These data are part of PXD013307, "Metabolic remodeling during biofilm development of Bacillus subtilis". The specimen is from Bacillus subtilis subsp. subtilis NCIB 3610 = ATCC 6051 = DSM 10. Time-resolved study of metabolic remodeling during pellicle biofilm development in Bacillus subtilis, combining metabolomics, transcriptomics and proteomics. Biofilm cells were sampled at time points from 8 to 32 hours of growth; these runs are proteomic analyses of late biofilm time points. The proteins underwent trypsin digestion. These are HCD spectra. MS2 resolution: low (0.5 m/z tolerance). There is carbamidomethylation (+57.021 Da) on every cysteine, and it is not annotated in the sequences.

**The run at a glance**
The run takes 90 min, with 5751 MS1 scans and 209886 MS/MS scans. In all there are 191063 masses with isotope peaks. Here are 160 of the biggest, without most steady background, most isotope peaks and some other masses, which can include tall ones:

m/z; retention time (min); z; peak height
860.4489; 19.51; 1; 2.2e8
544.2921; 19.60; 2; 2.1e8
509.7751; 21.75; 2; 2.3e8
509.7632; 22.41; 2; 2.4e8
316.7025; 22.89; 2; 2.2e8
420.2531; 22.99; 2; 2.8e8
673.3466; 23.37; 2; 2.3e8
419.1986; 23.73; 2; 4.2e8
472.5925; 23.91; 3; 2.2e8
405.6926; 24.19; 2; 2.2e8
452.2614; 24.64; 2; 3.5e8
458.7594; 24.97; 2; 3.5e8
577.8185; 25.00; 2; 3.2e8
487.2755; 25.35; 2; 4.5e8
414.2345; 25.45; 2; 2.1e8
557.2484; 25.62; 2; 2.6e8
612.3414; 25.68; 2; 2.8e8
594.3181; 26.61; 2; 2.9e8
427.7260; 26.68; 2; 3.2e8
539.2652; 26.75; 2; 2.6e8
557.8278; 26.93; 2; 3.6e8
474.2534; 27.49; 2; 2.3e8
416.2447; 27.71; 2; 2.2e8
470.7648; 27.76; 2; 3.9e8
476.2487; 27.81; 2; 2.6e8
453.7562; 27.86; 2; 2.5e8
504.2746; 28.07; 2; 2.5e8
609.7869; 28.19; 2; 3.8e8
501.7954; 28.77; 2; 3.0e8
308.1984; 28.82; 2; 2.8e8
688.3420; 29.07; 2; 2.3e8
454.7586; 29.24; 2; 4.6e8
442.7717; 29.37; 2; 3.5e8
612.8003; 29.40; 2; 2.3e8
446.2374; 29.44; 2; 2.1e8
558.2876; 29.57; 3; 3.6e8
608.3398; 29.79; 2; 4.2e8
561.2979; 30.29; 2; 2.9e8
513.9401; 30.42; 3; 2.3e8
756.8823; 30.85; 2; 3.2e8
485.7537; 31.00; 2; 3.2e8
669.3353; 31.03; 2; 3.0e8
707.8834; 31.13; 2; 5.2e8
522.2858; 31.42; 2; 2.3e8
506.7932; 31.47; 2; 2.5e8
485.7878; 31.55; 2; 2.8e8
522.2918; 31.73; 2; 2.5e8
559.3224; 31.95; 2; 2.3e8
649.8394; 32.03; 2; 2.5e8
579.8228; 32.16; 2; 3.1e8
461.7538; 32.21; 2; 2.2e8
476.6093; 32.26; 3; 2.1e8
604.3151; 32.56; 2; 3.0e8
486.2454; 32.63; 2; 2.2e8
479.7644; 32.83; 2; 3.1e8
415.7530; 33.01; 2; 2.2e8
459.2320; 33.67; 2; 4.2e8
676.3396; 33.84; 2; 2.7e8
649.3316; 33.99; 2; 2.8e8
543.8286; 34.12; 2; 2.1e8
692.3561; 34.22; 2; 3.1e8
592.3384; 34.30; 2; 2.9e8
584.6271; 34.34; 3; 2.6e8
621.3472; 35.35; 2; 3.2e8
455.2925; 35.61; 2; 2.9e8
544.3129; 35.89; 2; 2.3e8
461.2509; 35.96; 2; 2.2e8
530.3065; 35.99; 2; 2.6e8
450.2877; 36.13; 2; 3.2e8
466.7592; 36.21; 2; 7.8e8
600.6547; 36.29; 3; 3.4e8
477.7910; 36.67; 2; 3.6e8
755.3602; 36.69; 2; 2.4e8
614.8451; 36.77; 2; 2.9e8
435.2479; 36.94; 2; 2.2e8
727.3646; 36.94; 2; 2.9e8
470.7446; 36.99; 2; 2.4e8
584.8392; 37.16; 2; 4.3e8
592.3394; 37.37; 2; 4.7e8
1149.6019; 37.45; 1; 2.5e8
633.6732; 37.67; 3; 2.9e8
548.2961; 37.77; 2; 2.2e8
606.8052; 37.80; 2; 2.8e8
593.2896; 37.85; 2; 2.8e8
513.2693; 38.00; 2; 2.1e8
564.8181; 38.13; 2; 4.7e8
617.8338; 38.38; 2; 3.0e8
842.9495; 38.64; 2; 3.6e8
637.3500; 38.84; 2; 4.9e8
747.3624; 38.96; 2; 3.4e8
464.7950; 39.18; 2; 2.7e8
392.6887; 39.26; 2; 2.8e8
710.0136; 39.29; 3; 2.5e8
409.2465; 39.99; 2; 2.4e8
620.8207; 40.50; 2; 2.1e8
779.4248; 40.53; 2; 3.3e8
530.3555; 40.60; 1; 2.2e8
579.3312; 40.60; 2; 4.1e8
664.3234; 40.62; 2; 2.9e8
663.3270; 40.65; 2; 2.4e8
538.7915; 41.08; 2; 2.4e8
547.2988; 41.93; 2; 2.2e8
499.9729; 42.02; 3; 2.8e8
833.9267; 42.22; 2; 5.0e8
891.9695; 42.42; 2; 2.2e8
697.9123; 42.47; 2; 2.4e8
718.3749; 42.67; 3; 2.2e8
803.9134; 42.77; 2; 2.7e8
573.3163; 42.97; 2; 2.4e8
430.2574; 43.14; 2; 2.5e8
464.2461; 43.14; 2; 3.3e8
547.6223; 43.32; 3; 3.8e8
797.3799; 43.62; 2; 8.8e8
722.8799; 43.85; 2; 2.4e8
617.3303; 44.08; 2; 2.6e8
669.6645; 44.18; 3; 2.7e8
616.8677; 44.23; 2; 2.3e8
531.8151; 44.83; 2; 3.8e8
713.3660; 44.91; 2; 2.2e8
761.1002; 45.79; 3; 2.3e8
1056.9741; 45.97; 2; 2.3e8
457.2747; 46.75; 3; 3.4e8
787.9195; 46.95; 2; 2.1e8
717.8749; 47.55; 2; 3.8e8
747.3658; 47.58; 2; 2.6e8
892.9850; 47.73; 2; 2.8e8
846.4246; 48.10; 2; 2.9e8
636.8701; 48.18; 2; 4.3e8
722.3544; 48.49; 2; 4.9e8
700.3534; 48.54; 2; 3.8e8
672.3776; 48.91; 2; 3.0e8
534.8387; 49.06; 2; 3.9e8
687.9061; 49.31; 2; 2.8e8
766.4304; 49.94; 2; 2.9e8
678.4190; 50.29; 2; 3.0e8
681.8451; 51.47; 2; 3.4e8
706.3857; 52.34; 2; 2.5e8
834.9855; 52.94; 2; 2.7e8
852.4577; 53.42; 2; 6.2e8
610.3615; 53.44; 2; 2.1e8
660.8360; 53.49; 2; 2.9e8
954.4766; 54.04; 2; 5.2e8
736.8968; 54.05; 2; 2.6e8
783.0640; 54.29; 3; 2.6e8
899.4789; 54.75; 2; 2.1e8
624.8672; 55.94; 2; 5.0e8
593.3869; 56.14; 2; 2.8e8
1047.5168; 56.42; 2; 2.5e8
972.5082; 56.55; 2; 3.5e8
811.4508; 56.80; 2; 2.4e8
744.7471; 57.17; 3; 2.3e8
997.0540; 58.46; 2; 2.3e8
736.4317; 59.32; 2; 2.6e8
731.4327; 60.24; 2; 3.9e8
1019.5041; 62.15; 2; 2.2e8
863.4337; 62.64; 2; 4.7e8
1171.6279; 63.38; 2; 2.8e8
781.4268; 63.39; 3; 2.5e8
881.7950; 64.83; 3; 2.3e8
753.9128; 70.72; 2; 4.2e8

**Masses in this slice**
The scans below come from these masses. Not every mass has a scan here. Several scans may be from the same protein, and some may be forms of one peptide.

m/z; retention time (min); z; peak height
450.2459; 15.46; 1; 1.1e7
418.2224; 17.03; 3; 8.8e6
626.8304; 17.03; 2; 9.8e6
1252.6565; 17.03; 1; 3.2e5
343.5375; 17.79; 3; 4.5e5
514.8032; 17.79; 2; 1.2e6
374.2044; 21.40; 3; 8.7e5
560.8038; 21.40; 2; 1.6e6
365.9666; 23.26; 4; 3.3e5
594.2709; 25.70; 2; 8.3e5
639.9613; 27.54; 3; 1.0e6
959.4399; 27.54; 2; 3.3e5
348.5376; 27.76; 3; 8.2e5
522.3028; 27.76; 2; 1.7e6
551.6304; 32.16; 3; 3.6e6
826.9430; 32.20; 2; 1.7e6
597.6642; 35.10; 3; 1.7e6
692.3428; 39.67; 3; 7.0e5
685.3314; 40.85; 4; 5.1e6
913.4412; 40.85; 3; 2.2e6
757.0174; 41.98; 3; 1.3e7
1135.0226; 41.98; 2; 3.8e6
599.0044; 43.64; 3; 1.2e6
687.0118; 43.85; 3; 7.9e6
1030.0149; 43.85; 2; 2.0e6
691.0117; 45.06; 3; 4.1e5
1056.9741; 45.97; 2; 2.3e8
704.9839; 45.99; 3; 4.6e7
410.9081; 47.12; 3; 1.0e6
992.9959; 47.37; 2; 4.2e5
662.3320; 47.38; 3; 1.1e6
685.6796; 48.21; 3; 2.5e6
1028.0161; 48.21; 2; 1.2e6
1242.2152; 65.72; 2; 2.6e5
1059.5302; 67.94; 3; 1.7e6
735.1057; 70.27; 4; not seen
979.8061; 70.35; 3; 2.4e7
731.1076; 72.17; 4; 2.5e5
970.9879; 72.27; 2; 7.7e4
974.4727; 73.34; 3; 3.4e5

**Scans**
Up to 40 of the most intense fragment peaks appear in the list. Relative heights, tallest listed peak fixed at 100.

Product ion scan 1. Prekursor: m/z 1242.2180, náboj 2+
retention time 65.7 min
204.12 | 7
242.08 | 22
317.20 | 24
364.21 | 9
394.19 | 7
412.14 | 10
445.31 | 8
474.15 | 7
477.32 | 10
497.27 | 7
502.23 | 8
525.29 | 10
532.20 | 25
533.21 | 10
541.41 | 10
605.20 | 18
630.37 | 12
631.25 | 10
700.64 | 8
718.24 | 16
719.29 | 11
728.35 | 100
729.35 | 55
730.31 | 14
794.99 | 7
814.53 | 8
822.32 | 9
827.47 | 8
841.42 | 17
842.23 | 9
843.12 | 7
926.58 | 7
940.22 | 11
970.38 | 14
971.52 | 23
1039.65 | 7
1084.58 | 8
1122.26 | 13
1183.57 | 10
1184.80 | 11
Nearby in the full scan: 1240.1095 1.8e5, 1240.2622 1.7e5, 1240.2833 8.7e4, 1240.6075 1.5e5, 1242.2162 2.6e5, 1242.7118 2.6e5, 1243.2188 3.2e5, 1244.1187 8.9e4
Fragment ions: 204.12 y2; 242.08 b2; 317.20 y3; 445.31 y4; 532.20 y5; 533.21 y5 13C; 605.20 b5; 631.25 y6; 718.24 b6; 728.35 y7; 729.35 y7 13C; 814.53 b7-NH3; 827.47 y15++; 841.42 y8; 842.23 y8 13C; 940.22 y17++; 970.38 y9; 971.52 b9-H2O; 1084.58 b10-H2O; 1183.57 y11
First choice: LQFTDILGTIK[+70.0419]NVEIPVSQLGK 85%

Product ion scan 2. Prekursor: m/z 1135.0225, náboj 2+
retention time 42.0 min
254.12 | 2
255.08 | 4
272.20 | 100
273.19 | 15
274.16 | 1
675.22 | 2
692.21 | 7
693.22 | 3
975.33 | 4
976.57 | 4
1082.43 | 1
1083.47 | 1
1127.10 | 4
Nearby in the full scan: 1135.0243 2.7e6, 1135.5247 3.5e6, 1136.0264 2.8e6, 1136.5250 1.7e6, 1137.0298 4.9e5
Fragment ions: 254.12 y2-H2O; 255.08 y2-NH3; 272.20 y2; 675.22 b5-NH3; 692.21 b5; 693.22 b5 13C; 975.33 y9; 1082.43 b8
First choice: RFICDIYNPDGTPFEGDPR 60%

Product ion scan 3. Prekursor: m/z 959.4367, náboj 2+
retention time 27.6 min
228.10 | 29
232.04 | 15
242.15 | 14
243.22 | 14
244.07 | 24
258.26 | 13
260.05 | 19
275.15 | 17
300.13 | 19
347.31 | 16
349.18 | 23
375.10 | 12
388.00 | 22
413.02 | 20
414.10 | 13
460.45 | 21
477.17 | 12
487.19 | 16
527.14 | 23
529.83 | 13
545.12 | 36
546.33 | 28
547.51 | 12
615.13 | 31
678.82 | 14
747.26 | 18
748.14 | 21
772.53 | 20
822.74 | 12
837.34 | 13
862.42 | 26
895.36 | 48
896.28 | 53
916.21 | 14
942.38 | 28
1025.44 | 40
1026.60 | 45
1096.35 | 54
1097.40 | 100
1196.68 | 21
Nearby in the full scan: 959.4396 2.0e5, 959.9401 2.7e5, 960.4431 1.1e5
Fragment ions: 228.10 b3-H2O; 275.15 y2; 375.10 b4; 545.12 b6-H2O; 546.33 y5; 547.51 y5 13C; 747.26 y7; 772.53 y14++; 837.34 y15++; 862.42 y8; 1025.44 y9; 1096.35 y10
First choice: STGEGMCVAYDSNSALKK 99%

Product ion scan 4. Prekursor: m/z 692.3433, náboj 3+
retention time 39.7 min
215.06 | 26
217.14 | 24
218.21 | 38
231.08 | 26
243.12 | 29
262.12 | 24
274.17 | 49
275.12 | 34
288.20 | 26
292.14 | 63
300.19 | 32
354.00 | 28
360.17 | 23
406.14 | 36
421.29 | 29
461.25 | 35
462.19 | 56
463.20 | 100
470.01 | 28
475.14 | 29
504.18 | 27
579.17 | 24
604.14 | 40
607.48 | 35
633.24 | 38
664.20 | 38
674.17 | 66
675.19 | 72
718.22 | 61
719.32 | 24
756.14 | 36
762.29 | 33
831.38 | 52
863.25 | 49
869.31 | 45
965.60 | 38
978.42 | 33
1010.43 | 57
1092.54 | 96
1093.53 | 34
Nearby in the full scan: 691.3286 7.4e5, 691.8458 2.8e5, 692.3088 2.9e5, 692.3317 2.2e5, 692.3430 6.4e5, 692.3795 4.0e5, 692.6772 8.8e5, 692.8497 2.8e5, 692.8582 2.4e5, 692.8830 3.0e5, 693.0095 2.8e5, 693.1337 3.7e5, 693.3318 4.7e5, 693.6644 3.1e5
Fragment ions: 215.06 a2; 231.08 b4++; 243.12 b2; 274.17 y2; 461.25 b4; 475.14 b9-H2O++ or b9-NH3++; 504.18 y4; 604.14 y10++; 633.24 y5; 756.14 b7; 762.29 y6; 863.25 y7; 869.31 b8; 1010.43 y8
First choice: LEAM[+15.9949]THGIPVFTEEETVR 99%

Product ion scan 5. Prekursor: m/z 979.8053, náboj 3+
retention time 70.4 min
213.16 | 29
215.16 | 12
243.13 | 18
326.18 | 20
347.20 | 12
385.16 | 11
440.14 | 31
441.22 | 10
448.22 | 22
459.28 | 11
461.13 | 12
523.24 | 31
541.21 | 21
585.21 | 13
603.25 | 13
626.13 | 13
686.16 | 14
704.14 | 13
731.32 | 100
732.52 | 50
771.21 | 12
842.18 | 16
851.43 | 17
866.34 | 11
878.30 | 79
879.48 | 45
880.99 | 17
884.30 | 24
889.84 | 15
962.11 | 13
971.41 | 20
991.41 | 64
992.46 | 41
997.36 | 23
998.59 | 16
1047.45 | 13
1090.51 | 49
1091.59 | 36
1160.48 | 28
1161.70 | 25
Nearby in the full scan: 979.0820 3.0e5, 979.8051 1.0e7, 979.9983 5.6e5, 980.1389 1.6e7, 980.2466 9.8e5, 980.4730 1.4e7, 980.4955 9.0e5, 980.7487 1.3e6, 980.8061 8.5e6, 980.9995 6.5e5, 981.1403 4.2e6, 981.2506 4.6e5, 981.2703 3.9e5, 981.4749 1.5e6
Fragment ions: 215.16 a2; 243.13 b2; 347.20 y3; 440.14 y7++; 448.22 y4; 459.28 b4; 731.32 y6; 732.52 y6 13C; 866.34 b7-H2O; 878.30 y7; 879.48 y7 13C; 884.30 b7; 889.84 y15++; 962.11 y16-H2O++; 971.41 y16++; 991.41 y8; 992.46 y8 13C; 997.36 b8; 1090.51 y9; 1091.59 y9 13C; 1160.48 b9
First choice: IEESDM[+15.9949]YLYPDLNTFVIFPWTAEK 90%

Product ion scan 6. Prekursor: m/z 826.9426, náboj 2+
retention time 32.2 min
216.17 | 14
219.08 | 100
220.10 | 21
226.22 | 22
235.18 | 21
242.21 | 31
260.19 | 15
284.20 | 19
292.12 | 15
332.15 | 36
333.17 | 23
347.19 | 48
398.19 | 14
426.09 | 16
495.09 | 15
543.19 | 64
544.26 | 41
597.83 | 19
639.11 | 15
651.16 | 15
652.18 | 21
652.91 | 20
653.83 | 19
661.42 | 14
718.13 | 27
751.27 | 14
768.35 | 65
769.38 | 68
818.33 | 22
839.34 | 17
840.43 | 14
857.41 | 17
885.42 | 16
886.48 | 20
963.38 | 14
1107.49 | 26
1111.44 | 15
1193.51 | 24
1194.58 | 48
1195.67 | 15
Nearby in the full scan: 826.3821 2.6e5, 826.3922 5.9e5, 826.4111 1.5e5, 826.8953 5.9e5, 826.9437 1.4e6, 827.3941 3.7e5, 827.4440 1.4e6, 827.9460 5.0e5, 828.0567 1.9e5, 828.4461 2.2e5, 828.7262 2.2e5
Fragment ions: 219.08 b2; 242.21 y2-H2O; 260.19 y2; 332.15 b3; 347.19 y3; 543.19 y5; 661.42 y13++; 751.27 y7-NH3; 768.35 y7; 857.41 a9; 885.42 b9; 1193.51 y12
First choice: AFLQSGSGHPQPVSLK 90%

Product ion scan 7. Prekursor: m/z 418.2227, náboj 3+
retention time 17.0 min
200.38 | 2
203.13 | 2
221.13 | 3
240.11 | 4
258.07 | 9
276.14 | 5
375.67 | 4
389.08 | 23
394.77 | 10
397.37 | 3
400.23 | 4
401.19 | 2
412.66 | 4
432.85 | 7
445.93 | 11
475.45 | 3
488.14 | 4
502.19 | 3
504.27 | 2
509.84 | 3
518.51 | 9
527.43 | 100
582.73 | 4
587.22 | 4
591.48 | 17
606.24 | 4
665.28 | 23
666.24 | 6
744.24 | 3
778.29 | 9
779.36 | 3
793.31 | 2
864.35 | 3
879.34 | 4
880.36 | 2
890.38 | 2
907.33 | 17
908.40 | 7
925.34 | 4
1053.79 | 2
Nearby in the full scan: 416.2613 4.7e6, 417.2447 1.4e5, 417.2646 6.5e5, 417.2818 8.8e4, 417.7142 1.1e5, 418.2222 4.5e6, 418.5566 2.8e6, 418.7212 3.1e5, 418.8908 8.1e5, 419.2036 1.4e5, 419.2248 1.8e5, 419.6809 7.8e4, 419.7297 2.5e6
Fragment ions: 258.07 y2-H2O or y6-H2O+++; 276.14 y2; 389.08 y3; 394.77 y9+++; 432.85 b7++; 445.93 y7++; 504.27 y4; 518.51 y8-H2O++; 527.43 y8++; 591.48 y9++; 864.35 b7; 890.38 y7
First choice: AKYTREDIEK 99%

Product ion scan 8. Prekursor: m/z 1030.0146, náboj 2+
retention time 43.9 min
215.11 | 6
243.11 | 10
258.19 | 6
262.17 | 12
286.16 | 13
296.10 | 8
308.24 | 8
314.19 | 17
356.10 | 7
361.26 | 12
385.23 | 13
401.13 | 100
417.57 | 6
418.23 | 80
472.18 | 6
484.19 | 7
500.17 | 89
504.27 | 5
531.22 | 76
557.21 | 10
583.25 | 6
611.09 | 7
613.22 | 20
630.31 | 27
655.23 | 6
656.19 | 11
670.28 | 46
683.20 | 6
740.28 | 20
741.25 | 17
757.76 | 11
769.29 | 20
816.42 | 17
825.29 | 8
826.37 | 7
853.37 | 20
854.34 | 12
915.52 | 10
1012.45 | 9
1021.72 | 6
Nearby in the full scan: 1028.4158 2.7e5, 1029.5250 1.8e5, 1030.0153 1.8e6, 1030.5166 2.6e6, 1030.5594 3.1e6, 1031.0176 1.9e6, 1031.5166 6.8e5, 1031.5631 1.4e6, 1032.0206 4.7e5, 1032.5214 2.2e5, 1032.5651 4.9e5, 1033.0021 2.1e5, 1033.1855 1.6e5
Relative to scan 4, this peptide measures about 15.99 Da lighter. The peaks in common include scan 4's b2 and y4. Shifted by that mass: that scan's b7 to 740.28, b8 to 853.37.
Fragment ions: 215.11 a2; 243.11 b2; 286.16 a3; 296.10 b3-H2O; 314.19 b3; 504.27 y4; 655.23 a6; 683.20 b6; 740.28 b7; 757.76 y13++; 825.29 a8; 853.37 b8; 854.34 b8 13C
First choice: LEAMTHGIPVFTEEETVR 90%

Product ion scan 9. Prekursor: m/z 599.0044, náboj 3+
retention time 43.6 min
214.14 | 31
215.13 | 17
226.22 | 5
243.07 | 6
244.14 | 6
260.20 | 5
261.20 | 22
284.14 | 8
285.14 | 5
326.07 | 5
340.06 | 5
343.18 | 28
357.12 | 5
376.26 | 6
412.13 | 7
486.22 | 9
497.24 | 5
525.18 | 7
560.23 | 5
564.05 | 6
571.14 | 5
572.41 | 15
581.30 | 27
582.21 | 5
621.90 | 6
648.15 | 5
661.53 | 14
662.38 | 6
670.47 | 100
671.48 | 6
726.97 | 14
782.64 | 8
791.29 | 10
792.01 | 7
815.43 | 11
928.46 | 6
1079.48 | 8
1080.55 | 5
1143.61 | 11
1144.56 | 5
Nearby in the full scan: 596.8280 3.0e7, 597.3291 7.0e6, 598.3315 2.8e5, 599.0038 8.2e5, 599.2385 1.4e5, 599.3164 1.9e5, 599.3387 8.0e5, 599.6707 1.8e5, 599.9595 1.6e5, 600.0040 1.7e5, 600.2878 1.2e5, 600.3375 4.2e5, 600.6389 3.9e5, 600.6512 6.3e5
Fragment ions: 214.14 b2; 243.07 y2-H2O; 244.14 y2-NH3; 261.20 y2; 326.07 b3-NH3; 343.18 b3; 376.26 y3; 560.23 y5; 572.41 y10++; 621.90 y11++; 661.53 y12-H2O++; 670.47 y12++; 726.97 y13++; 782.64 y14-H2O++; 791.29 y14++; 815.43 y7; 928.46 y8; 1143.61 y10; 1144.56 y10 13C
First choice: NVEIPVSQLGK[+70.0419]ALDNK 30%

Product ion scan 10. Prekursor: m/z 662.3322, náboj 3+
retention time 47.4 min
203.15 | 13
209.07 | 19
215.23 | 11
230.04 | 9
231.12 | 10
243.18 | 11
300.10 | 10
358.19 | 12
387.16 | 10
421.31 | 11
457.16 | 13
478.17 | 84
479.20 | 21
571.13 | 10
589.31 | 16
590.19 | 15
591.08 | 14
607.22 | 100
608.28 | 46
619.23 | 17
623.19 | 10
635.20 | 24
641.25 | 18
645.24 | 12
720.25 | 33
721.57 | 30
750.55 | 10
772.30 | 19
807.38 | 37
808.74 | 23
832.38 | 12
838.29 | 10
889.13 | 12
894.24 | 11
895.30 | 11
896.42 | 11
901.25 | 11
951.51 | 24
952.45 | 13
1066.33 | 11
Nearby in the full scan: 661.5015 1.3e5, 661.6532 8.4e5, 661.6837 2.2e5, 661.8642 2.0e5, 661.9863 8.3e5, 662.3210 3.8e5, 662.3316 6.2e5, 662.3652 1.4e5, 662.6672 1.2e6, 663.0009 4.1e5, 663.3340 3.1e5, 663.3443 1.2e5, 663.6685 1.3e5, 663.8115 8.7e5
Fragment ions: 300.10 b3; 387.16 b7++; 421.31 y3; 478.17 y4; 479.20 y4 13C; 607.22 y5; 608.28 y5 13C; 623.19 b6-H2O; 641.25 b6; 720.25 y6; 772.30 b7; 807.38 y7; 894.24 y8; 901.25 y16++ or b8-H2O; 951.51 y9; 952.45 y9 13C; 1066.33 y10
First choice: ALDNKVMFDGSSIEGFVR 99%

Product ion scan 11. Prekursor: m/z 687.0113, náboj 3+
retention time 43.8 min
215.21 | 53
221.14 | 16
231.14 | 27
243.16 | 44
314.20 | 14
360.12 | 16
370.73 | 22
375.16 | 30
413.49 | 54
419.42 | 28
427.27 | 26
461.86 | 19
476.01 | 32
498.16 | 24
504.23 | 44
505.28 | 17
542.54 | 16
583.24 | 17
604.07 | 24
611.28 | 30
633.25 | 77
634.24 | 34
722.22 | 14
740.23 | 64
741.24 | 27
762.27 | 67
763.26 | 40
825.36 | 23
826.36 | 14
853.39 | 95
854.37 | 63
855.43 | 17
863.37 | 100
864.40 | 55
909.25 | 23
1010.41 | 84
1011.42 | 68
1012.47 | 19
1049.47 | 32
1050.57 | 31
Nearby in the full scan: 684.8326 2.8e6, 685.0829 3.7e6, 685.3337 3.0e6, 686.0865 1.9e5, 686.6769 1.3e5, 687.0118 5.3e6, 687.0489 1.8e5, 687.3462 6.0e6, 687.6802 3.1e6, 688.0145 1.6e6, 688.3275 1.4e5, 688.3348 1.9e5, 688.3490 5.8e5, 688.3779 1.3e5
Same neutral mass as scan 8, at another charge and at about the same time. Shared peaks include scan 8's b2, b3, b7, b8 and y4.
Fragment ions: 215.21 a2; 243.16 b2; 314.20 b3; 370.73 b7++; 375.16 y3; 427.27 b8++; 476.01 b9++; 504.23 y4; 505.28 y4 13C; 604.07 y10++; 633.25 y5; 634.24 y5 13C; 722.22 b7-H2O; 740.23 b7; 741.24 b7 13C; 762.27 y6; 763.26 y6 13C; 825.36 a8; 853.39 b8; 854.37 b8 13C; 863.37 y7; 864.40 y7 13C; 909.25 y16++; 1010.41 y8; 1011.42 y8 13C; 1049.47 b10
First choice: LEAMTHGIPVFTEEETVR 99%

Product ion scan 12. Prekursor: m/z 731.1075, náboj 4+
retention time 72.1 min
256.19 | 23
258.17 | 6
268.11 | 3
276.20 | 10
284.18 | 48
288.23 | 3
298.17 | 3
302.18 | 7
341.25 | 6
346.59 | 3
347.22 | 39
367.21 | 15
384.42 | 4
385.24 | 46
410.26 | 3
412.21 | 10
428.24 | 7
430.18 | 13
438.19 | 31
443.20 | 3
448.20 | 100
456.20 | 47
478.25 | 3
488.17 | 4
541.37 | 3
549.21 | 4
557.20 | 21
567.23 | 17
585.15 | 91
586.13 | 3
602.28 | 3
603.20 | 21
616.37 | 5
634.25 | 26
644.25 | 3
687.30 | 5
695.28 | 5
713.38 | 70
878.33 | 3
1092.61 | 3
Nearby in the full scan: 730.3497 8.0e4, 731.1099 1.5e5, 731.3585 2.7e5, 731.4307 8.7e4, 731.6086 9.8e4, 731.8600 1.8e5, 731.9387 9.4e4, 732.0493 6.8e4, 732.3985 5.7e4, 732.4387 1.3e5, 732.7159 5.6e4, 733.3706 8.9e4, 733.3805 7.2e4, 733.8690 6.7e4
Relative to scan 5, the neutral mass is about 15.99 Da lighter. Recurring here: that scan's y3, y4 and y7.
Fragment ions: 258.17 y2-H2O; 276.20 y2; 347.22 y3; 430.18 y4-H2O; 448.20 y4; 557.20 b5-NH3; 616.37 y5-H2O; 634.25 y5; 687.30 b6-H2O; 713.38 y6-H2O; 878.33 y7
First choice: IEESDMYLYPDLNTFVIFPWTAEK 60%

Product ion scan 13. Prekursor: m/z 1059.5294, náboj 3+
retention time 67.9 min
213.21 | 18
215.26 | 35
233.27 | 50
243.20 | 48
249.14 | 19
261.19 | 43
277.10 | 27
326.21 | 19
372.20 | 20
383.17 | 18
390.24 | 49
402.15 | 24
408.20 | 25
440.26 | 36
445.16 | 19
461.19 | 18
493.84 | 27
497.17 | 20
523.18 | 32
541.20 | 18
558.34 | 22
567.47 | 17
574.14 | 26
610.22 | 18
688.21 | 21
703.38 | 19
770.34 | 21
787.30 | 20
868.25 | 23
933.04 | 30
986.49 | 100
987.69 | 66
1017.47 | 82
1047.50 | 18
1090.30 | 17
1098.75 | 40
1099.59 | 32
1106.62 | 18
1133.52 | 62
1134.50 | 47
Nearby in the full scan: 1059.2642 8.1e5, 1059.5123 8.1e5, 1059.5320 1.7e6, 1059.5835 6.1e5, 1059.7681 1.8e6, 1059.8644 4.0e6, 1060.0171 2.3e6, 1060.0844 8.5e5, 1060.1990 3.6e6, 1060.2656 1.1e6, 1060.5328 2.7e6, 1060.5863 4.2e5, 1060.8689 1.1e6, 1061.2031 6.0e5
Fragment ions: 243.20 b2; 372.20 b3; 402.15 y3; 445.16 y7++; 493.84 y8++; 567.47 y9++; 574.14 b5; 688.21 b6-NH3; 703.38 y6; 770.34 y19+++; 868.25 b7; 986.49 y8; 987.69 y8 13C; 1017.47 y17++; 1098.75 y18++; 1133.52 y9; 1134.50 y9 13C
First choice: IEESDMYLYPDLNTFVIFPWTAEKGK[+70.0419] 20% or IEESDMYLYPDLNTFVIFPWTAEK[+70.0419]GK 15%
Too few site-determining ions to place the modification firmly.

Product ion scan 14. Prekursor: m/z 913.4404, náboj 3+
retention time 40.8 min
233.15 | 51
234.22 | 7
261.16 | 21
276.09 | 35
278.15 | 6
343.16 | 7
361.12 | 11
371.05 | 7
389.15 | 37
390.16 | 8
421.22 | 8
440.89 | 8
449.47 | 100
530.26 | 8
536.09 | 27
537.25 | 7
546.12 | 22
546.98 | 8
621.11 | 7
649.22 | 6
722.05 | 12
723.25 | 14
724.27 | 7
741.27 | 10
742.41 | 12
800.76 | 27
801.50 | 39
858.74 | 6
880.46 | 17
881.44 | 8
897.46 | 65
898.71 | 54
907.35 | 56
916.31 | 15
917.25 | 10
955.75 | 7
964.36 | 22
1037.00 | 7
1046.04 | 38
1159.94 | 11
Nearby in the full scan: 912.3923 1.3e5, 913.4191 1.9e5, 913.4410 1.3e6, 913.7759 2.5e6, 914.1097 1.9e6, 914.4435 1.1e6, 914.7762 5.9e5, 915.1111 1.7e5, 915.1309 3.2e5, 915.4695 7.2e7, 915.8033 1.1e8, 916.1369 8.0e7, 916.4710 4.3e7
Fragment ions: 233.15 a2; 261.16 b2; 421.22 b3; 449.47 y11+++ or y7++; 530.26 y4; 536.09 b4; 537.25 b4 13C; 649.22 b5; 722.05 y12++; 800.76 y14++; 880.46 y7-NH3; 881.44 y7-NH3 13C; 897.46 y7; 964.36 y17++; 1159.94 y20++
First choice: FICDIYNPDGTPFEGDPRNNLKR 99%

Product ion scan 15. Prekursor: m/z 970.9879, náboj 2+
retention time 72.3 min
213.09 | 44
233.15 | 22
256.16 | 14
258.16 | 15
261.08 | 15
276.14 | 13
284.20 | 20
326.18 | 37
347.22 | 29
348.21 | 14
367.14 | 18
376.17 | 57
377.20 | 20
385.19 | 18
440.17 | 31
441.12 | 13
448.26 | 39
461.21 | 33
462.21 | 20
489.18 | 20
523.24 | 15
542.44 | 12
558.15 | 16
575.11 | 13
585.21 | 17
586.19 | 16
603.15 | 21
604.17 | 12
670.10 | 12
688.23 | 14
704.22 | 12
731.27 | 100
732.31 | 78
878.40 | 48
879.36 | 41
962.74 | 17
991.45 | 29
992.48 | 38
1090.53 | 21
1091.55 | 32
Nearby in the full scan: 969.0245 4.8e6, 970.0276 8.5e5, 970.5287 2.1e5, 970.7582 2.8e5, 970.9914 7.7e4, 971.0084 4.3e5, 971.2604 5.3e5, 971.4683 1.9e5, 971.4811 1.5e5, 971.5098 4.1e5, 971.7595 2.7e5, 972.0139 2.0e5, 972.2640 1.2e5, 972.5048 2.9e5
Against scan 5, the neutral mass is about 996.43 Da lighter. Recurring here: scan 5's y3, y4, y6, y7, y8 and y9.
Fragment ions: 233.15 a2; 258.16 y2-H2O; 261.08 b2; 276.14 y2; 347.22 y3; 376.17 b3; 377.20 b3 13C; 448.26 y4; 461.21 a4; 489.18 b4; 575.11 a5; 585.21 b5-H2O; 603.15 b5; 670.10 y11++; 704.22 b6; 731.27 y6; 878.40 y7; 991.45 y8; 1090.53 y9
First choice: YPDLNTFVIFPWTAEK 90%

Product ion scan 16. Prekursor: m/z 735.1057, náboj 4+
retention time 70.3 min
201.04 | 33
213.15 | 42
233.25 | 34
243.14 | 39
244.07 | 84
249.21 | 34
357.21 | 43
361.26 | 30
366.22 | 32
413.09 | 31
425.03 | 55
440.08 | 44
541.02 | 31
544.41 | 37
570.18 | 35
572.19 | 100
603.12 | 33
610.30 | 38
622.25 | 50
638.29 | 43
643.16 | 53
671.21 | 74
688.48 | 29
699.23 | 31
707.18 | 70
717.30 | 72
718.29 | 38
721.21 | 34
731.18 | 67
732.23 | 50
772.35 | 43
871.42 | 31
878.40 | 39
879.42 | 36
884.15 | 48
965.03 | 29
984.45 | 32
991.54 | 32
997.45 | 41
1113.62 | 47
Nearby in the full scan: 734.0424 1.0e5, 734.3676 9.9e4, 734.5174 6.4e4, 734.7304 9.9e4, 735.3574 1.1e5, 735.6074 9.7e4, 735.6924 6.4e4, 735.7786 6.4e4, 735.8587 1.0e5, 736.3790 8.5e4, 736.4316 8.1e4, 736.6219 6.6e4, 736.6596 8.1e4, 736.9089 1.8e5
The same neutral mass as scan 5, in a different charge state and at about the same time. Shared peaks include that scan's b2, b7, b8, y7 and y8.
Fragment ions: 243.14 b2; 721.21 b6; 878.40 y7; 884.15 b7; 965.03 b16-H2O++; 991.54 y8; 997.45 b8
First choice: IEESDM[+15.9949]YLYPDLNTFVIFPWTAEK 90%

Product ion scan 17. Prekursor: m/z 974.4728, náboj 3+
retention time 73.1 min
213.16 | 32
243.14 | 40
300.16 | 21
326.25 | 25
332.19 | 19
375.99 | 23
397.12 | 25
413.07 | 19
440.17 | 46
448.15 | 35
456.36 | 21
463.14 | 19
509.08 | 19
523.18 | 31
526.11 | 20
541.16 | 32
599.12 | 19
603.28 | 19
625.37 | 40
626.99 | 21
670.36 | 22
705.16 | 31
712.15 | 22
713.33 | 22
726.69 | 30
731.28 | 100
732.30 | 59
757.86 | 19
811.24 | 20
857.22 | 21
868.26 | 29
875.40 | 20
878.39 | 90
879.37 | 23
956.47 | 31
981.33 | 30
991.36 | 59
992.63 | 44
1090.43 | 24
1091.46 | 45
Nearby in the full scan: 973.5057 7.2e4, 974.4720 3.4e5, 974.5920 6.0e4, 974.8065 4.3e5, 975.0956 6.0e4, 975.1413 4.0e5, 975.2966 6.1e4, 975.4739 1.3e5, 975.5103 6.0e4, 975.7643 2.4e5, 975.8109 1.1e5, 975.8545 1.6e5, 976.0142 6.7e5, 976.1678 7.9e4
Against scan 16, the neutral mass is about 16.00 Da lighter. Recurring here: scan 16's b2, y7 and y8. Moved by the same mass: scan 16's b6 to 705.16, b7 to 868.26, b8 to 981.33.
Fragment ions: 243.14 b2; 448.15 y4; 705.16 b6; 731.28 y6; 732.30 y6 13C; 868.26 b7; 878.39 y7; 879.37 y7 13C; 981.33 b8; 991.36 y8; 1090.43 y9
First choice: IEESDMYLYPDLNTFVIFPWTAEK 90%

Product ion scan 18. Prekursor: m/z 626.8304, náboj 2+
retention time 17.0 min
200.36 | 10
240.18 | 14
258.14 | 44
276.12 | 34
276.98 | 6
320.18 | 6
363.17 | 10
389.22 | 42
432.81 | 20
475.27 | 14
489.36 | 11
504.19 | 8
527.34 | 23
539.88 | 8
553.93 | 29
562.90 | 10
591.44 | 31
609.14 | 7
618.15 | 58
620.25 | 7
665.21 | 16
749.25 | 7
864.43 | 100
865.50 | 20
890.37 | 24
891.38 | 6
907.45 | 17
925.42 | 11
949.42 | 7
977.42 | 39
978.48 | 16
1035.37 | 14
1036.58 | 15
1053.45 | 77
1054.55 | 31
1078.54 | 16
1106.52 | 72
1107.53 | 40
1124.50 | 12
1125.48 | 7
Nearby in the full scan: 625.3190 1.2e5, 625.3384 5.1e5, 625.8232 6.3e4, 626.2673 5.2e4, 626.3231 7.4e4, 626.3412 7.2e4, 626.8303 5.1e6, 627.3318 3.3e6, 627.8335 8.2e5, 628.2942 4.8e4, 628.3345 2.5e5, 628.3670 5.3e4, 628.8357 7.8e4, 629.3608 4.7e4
Same neutral mass as scan 7, in a different charge state and at about the same time. Recurring here: scan 7's b7, b7++, y2, y3, y4, y7, y8++ and y9++.
Fragment ions: 258.14 y2-H2O; 276.12 y2; 363.17 b3; 389.22 y3; 432.81 b7++; 489.36 b8++; 504.19 y4; 527.34 y8++; 553.93 b9++; 591.44 y9++; 618.15 precursor-H2O++; 620.25 b5; 749.25 b6; 864.43 b7; 865.50 b7 13C; 890.37 y7; 891.38 y7 13C; 949.42 a8; 977.42 b8; 978.48 b8 13C; 1053.45 y8; 1054.55 y8 13C; 1078.54 a9; 1106.52 b9; 1107.53 b9 13C
First choice: AKYTREDIEK 99%

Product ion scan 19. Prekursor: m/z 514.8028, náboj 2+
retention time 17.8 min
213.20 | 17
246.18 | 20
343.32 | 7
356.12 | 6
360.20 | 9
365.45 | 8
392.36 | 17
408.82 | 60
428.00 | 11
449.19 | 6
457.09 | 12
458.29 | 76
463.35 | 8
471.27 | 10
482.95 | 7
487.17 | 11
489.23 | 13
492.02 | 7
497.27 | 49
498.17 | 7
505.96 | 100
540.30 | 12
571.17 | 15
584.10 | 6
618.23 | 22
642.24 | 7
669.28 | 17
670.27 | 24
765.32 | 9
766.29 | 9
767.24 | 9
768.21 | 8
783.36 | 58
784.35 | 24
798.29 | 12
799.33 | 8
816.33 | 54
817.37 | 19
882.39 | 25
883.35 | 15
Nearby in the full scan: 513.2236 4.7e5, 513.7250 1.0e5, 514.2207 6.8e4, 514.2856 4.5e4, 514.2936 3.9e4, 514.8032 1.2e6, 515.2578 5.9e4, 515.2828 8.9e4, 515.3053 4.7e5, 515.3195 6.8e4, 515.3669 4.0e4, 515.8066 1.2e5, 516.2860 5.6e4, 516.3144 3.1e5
Fragment ions: 213.20 b2; 246.18 y2; 360.20 y3; 392.36 b6++; 408.82 y6++; 449.19 y7-H2O++; 458.29 y7++; 489.23 y4; 505.96 precursor-H2O++; 540.30 b4; 618.23 y5; 669.28 b5; 765.32 b6-H2O; 766.29 b6-NH3; 783.36 b6; 784.35 b6 13C; 816.33 y6; 817.37 y6 13C; 882.39 b7; 883.35 b7 13C
First choice: LVK[+70.0419]EENVK 90%

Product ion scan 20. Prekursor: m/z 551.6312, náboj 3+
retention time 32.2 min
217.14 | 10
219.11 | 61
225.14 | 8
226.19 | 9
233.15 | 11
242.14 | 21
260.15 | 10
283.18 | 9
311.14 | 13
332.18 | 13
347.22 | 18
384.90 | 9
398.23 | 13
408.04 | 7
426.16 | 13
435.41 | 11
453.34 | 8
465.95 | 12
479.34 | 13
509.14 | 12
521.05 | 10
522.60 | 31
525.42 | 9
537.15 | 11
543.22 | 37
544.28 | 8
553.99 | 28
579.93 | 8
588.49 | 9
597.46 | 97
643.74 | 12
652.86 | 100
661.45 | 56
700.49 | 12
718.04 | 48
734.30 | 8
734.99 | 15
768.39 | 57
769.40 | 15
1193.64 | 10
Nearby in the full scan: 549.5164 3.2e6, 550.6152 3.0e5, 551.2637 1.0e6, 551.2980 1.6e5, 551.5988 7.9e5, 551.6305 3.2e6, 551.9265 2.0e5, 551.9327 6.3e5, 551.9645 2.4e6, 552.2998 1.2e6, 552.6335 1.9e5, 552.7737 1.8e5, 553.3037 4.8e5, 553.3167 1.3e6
Same neutral mass as scan 6, in a different charge state and at about the same time. Recurring here: scan 6's b2, b3, y2, y3, y5, y7, y12 and y13++.
Fragment ions: 219.11 b2; 242.14 y2-H2O; 260.15 y2; 332.18 b3; 347.22 y3; 384.90 y7++; 453.34 y8++; 525.42 y10++; 543.22 y5; 544.28 y5 13C; 553.99 y11++; 588.49 y12-H2O++; 597.46 y12++; 661.45 y13++; 718.04 y14++; 768.39 y7; 769.40 y7 13C; 1193.64 y12
First choice: AFLQSGSGHPQPVSLK 99%

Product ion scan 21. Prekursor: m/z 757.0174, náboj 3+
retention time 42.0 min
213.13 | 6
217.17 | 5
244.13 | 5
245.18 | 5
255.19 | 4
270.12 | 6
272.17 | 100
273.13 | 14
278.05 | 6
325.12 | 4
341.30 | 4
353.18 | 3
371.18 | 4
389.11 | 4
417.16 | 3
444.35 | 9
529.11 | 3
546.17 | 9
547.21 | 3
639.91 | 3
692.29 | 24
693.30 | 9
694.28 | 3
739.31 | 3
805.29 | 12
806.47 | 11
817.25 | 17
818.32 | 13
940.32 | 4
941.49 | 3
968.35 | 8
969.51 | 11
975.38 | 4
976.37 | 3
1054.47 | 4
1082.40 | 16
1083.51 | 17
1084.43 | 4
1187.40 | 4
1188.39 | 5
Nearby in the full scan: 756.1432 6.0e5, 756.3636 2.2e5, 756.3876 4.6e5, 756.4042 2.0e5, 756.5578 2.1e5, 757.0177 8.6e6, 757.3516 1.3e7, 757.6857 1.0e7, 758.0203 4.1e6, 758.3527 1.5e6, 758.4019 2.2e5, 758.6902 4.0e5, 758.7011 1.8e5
Fragment ions: 272.17 y2; 389.11 a3; 417.16 b3; 546.17 y10++; 692.29 b5; 693.30 b5 13C; 805.29 b6; 817.25 y7; 968.35 b7; 975.38 y9; 1054.47 a8; 1082.40 b8; 1187.40 y11
First choice: RFICDIYNPDGTPFEGDPR 99%

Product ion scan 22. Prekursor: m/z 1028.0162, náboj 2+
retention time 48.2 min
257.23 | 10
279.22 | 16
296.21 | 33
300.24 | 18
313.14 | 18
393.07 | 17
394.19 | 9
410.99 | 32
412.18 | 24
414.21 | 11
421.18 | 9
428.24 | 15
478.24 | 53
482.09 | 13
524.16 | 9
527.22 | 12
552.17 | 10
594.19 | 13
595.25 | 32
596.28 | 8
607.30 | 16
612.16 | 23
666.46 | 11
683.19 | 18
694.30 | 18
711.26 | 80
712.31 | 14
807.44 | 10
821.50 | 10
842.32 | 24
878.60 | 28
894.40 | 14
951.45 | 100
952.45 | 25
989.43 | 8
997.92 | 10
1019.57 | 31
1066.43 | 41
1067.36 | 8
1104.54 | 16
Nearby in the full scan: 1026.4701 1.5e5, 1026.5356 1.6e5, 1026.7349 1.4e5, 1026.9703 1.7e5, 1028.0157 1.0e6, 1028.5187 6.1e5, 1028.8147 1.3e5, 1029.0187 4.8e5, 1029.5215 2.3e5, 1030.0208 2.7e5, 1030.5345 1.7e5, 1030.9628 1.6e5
Compared with scan 10, this peptide measures about 70.04 Da heavier. Recurring here: scan 10's b3, y3, y4, y5, y7, y8, y9 and y10. Shifted by that mass: that scan's b6 to 711.26, b7 to 842.32.
Fragment ions: 300.24 b3; 414.21 b4; 421.18 y3; 478.24 y4; 594.19 b5-H2O; 595.25 b5-NH3; 596.28 b5-NH3 13C; 607.30 y5; 612.16 b5; 694.30 b6-NH3; 711.26 b6; 712.31 b6 13C; 807.44 y7; 821.50 y14++; 842.32 b7; 878.60 y15++; 894.40 y8; 951.45 y9; 952.45 y9 13C; 989.43 b8; 1066.43 y10; 1067.36 y10 13C; 1104.54 b9
First choice: ALDNK[+70.0419]VMFDGSSIEGFVR 90%

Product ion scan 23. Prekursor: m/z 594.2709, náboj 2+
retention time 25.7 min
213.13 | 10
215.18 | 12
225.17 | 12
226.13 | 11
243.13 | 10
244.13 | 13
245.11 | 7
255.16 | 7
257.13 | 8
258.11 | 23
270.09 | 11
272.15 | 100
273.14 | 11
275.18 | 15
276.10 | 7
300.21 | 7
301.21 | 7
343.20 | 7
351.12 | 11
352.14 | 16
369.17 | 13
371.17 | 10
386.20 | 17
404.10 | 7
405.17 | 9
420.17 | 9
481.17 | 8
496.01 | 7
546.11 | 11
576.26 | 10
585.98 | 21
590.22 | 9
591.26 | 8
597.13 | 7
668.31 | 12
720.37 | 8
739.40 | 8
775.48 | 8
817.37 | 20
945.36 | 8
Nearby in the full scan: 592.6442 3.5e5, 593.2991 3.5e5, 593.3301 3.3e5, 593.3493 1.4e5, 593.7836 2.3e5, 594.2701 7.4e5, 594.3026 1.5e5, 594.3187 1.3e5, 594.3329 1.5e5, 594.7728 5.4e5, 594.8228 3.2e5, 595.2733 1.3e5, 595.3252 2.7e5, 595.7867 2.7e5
Fragment ions: 213.13 b2; 255.16 y2-NH3; 270.09 b3; 272.15 y2; 343.20 a4; 369.17 y3-H2O; 371.17 b4; 597.13 b6-H2O; 720.37 y6; 817.37 y7
First choice: PDGTPFEGDPR 99%

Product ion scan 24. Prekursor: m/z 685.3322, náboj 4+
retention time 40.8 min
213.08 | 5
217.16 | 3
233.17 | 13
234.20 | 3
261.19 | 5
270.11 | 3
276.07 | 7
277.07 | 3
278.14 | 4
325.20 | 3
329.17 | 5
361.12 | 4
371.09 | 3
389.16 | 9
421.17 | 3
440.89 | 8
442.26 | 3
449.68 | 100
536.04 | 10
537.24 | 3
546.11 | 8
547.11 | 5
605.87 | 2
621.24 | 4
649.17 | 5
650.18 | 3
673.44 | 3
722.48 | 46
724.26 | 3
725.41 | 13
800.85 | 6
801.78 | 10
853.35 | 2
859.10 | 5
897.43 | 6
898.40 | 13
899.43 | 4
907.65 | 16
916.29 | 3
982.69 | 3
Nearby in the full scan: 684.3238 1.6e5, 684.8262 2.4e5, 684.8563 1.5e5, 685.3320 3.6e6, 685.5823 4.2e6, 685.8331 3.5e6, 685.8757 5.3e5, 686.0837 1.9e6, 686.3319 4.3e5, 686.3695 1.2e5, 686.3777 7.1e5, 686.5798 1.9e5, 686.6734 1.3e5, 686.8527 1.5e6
The same neutral mass as scan 14, in a different charge state and at about the same time. Shared peaks include that scan's b2, b3, b4, b5, y7 and y14++.
Fragment ions: 233.17 a2; 261.19 b2; 421.17 b3; 449.68 y7++ or y11+++; 536.04 b4; 649.17 b5; 650.18 b5 13C; 673.44 y11++; 800.85 y14++; 897.43 y7
First choice: FICDIYNPDGTPFEGDPRNNLKR 90%

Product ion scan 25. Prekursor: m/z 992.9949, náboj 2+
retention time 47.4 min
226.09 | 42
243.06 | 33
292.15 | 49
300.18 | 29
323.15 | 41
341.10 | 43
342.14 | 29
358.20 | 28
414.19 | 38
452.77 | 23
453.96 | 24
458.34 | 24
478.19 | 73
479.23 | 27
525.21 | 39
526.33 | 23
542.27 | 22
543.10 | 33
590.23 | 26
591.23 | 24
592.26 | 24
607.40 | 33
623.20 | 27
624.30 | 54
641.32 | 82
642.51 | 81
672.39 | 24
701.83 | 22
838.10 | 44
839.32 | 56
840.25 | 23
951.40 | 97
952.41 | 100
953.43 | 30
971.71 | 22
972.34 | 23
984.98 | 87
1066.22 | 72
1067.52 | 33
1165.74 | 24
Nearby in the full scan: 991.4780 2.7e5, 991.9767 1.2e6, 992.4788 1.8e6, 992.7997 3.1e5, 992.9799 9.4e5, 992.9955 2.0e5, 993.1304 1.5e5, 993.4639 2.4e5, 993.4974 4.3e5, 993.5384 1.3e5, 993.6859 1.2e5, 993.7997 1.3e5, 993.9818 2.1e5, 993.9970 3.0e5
The same neutral mass as scan 10, in a different charge state and at about the same time. The peaks in common include scan 10's b3, b6, y4, y9 and y10.
Fragment ions: 300.18 b3; 414.19 b4; 478.19 y4; 479.23 y4 13C; 525.21 b5-NH3; 542.27 b5; 590.23 y5-NH3; 607.40 y5 or y11++; 623.20 b6-H2O; 624.30 b6-NH3; 641.32 b6; 951.40 y9; 1066.22 y10
First choice: ALDNKVMFDGSSIEGFVR 99%

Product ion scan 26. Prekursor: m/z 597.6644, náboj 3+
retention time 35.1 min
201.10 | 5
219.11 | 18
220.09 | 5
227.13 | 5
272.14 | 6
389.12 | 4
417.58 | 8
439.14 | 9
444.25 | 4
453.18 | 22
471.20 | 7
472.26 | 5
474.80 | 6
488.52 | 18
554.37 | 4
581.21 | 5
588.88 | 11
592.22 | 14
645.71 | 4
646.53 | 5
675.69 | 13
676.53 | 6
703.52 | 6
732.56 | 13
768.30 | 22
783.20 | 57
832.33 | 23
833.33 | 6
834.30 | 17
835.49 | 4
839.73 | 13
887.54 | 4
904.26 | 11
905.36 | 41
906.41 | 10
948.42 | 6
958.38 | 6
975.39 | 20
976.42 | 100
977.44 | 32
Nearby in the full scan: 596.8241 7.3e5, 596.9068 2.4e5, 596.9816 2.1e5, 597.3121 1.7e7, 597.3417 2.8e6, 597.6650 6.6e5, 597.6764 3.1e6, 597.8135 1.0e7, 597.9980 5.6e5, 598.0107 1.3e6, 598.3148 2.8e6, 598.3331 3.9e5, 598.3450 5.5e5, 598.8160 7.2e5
Fragment ions: nothing assigned
First choice: unassigned

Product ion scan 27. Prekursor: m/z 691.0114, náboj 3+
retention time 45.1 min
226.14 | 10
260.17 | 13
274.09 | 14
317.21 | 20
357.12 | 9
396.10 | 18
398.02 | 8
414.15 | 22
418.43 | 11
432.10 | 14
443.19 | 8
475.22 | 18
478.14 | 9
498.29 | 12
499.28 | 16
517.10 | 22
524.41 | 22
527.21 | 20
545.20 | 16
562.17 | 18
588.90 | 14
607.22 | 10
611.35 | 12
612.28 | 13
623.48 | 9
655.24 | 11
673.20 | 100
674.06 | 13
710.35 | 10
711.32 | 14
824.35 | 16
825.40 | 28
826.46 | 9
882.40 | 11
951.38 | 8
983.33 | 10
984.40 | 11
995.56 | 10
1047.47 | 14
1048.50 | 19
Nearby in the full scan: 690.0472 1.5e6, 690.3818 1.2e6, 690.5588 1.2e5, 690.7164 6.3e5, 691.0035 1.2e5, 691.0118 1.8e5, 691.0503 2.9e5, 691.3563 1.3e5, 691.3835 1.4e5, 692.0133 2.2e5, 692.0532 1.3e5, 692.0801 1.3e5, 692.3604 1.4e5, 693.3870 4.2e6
Against scan 22, the neutral mass is about 15.99 Da heavier. Shared peaks include that scan's b4, b5, b6, y4, y5 and y9.
Fragment ions: 274.09 y2; 396.10 b4-H2O; 414.15 b4; 478.14 y4; 607.22 y5; 612.28 b5; 711.32 b6; 951.38 y9
First choice: ALDNK[+70.0419]VM[+15.9949]FDGSSIEGFVR 85%

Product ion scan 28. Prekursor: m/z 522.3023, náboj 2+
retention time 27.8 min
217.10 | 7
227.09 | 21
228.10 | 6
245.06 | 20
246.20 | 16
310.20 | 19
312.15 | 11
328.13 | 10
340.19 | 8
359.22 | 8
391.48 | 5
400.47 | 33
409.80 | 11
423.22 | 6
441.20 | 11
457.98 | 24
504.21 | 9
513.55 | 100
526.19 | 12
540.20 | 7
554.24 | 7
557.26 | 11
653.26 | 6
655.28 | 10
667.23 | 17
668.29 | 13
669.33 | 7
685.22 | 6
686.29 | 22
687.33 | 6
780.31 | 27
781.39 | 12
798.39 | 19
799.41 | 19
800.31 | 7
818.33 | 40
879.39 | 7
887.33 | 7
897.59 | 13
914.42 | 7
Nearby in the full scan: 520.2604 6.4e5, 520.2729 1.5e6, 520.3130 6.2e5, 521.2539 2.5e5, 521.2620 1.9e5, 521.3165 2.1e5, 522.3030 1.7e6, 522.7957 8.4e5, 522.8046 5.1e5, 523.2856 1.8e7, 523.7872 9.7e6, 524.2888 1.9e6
Fragment ions: 217.10 a2; 227.09 b2-H2O; 245.06 b2; 340.19 b3-H2O; 359.22 y3; 400.47 y6++; 457.98 y7++; 513.55 precursor-H2O++; 540.20 y4-NH3; 557.26 y4; 667.23 b5-H2O; 685.22 b5; 686.29 y5; 687.33 y5 13C; 780.31 b6-H2O; 798.39 b6; 799.41 y6; 800.31 y6 13C; 879.39 b7-H2O; 897.59 b7 or y7-NH3; 914.42 y7
First choice: EDIEK[+70.0419]LVK 85%

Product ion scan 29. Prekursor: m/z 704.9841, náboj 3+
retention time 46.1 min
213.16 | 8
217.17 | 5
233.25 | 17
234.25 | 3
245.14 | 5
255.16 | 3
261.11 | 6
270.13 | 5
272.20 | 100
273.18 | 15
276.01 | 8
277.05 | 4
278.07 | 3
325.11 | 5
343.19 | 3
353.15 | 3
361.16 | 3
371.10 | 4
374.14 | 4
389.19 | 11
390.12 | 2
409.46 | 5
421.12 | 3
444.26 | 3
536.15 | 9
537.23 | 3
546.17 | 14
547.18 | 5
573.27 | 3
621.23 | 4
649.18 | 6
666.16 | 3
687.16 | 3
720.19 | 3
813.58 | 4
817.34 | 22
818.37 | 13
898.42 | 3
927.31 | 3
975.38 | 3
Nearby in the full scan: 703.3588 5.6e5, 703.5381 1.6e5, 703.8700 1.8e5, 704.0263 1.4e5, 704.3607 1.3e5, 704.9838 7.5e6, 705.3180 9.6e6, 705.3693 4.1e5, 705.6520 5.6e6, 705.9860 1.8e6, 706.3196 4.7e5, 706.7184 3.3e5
Against scan 21, this peptide measures about 156.10 Da lighter. Recurring here: scan 21's y2, y7, y9 and y10++. Shifted by that mass: that scan's b3 to 261.11 (b2 here), b5 to 536.15 (b4 here), b6 to 649.18 (b5 here).
Fragment ions: 233.25 a2; 255.16 y2-NH3; 261.11 b2; 272.20 y2; 421.12 b3; 444.26 y4; 536.15 b4; 537.23 b4 13C; 546.17 y10++; 573.27 y5; 621.23 a5; 649.18 b5; 720.19 y6; 817.34 y7; 818.37 y7 13C; 975.38 y9
First choice: FICDIYNPDGTPFEGDPR 99%

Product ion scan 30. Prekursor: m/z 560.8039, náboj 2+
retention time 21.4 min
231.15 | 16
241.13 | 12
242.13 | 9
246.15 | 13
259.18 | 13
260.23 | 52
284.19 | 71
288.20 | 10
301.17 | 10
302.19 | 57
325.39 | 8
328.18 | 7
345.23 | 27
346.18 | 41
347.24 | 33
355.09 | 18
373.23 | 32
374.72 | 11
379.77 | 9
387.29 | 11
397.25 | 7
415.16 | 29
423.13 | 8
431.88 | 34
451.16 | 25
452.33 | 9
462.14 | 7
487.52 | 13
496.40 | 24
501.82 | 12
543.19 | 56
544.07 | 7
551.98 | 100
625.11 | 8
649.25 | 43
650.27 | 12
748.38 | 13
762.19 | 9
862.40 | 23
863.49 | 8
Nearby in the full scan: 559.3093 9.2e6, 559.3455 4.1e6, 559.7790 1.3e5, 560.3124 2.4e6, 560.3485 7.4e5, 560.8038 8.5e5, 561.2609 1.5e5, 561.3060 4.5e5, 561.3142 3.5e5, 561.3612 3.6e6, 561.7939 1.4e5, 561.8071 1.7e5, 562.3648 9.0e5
Fragment ions: 231.15 a2; 241.13 b2-H2O; 288.20 y2; 325.39 y4++; 355.09 b3-H2O; 373.23 b3; 374.72 y5++; 431.88 y6++; 451.16 y3; 452.33 y3 13C; 496.40 y7++; 551.98 precursor-H2O++; 649.25 y4; 650.27 y4 13C; 748.38 y5; 862.40 y6; 863.49 y6 13C
First choice: EENVK[+70.0419]YIR 90%

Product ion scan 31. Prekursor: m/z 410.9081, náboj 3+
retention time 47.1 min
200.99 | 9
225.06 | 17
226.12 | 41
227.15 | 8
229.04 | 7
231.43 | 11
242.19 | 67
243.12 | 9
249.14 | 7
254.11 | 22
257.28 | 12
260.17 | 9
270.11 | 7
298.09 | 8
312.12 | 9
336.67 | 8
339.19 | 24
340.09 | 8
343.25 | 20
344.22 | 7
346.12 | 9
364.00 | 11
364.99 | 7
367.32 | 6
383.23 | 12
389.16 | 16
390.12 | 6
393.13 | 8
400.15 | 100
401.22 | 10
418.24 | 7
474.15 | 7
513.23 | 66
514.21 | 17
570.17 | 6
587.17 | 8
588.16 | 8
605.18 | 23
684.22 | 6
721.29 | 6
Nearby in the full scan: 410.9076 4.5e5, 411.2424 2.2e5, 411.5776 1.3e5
Fragment ions: 225.06 b2-NH3; 242.19 b2 or y2-H2O; 257.28 y5++; 260.17 y2; 343.25 y3; 383.23 y4-NH3; 389.16 b3; 400.15 y4; 401.22 y4 13C; 513.23 y5; 514.21 y5 13C; 587.17 b5-H2O; 605.18 b5
First choice: LQFTDILGT[-18.0106]IK 90%

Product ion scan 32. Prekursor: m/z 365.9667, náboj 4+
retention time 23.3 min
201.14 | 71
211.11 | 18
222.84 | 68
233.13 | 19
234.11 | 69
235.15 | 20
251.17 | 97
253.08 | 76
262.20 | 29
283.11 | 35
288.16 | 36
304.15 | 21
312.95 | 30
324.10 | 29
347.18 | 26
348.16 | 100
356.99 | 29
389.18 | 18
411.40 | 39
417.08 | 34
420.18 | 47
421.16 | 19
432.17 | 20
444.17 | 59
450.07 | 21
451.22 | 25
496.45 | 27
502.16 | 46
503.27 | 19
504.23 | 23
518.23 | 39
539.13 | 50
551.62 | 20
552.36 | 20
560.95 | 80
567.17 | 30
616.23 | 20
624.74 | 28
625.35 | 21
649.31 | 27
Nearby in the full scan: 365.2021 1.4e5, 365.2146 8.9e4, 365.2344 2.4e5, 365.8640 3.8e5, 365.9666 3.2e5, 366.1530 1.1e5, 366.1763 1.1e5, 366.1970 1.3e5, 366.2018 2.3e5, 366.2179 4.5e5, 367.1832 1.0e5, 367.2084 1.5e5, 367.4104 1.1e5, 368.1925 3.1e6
Against scan 30, this peptide measures about 340.24 Da heavier. Recurring here: that scan's y2, y3, y4, y6++ and y7++.
Fragment ions: 288.16 y2; 417.08 y9+++; 432.17 y6++; 450.07 y10+++; 451.22 y3; 496.45 y7++; 560.95 y8++; 624.74 y9++; 649.31 y4
First choice: LVKEENVK[+70.0419]YIR 80%

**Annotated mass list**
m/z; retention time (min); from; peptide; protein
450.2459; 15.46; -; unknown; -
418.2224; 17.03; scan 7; AKYTREDIEK; glnA
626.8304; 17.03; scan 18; AKYTREDIEK; glnA
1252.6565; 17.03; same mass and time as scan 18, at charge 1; AKYTREDIEK; glnA
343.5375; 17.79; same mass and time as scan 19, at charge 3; LVK[+70.0419]EENVK; glnA
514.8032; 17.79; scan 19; LVK[+70.0419]EENVK; glnA
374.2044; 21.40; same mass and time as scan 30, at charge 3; EENVK[+70.0419]YIR; glnA
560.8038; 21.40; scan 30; EENVK[+70.0419]YIR; glnA
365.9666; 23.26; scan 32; LVKEENVK[+70.0419]YIR (uncertain); glnA, if the peptide is right
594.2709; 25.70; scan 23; PDGTPFEGDPR; glnA
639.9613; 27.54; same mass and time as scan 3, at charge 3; STGEGMCVAYDSNSALKK; carB
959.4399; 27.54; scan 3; STGEGMCVAYDSNSALKK; carB
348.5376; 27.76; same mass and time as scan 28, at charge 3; EDIEK[+70.0419]LVK; glnA
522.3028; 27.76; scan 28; EDIEK[+70.0419]LVK; glnA
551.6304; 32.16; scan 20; AFLQSGSGHPQPVSLK; carB
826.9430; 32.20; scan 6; AFLQSGSGHPQPVSLK; carB
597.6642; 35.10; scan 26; unknown; -
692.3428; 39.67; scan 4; LEAM[+15.9949]THGIPVFTEEETVR; carB
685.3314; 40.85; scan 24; FICDIYNPDGTPFEGDPRNNLKR; glnA
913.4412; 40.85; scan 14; FICDIYNPDGTPFEGDPRNNLKR; glnA
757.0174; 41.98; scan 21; RFICDIYNPDGTPFEGDPR; glnA
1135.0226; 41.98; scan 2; RFICDIYNPDGTPFEGDPR (uncertain); glnA, if the peptide is right
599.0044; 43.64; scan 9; NVEIPVSQLGK[+70.0419]ALDNK (only a guess); glnA, if the peptide is right
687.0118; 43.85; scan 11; LEAMTHGIPVFTEEETVR; carB
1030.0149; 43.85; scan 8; LEAMTHGIPVFTEEETVR; carB
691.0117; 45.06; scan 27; ALDNK[+70.0419]VM[+15.9949]FDGSSIEGFVR; glnA
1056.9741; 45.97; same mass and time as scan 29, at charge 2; FICDIYNPDGTPFEGDPR; glnA
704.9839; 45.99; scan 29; FICDIYNPDGTPFEGDPR; glnA
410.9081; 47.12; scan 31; LQFTDILGT[-18.0106]IK; glnA
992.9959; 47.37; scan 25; ALDNKVMFDGSSIEGFVR; glnA
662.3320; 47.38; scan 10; ALDNKVMFDGSSIEGFVR; glnA
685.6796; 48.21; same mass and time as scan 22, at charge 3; ALDNK[+70.0419]VMFDGSSIEGFVR; glnA
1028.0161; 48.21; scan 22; ALDNK[+70.0419]VMFDGSSIEGFVR; glnA
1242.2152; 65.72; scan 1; LQFTDILGTIK[+70.0419]NVEIPVSQLGK; glnA
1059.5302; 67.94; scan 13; IEESDMYLYPDLNTFVIFPWTAEKGK[+70.0419] (only a guess); glnA, if the peptide is right
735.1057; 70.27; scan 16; IEESDM[+15.9949]YLYPDLNTFVIFPWTAEK; glnA
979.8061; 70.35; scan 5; IEESDM[+15.9949]YLYPDLNTFVIFPWTAEK; glnA
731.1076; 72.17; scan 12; IEESDMYLYPDLNTFVIFPWTAEK (uncertain); glnA, if the peptide is right
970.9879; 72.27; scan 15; YPDLNTFVIFPWTAEK; glnA
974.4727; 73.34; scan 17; IEESDMYLYPDLNTFVIFPWTAEK; glnA

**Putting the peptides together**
- Scans 1, 5, 7, 10, 14, 15, 16, 17, 18, 19, 21, 22, 23, 24, 25, 27, 28, 29, 30 and 31: 13 peptides of Glutamine synthetase (glnA, P12425). These scans cover residues 2-86 and 91-114 of its 444 residues. Scans 2, 9, 12, 13 and 32 may belong here too.
- Scans 3, 4, 6, 8, 11 and 20: 3 peptides of Carbamoyl phosphate synthase arginine-specific large chain (carB, P18185). These scans cover residues 905-922 and 985-1018 of its 1030 residues.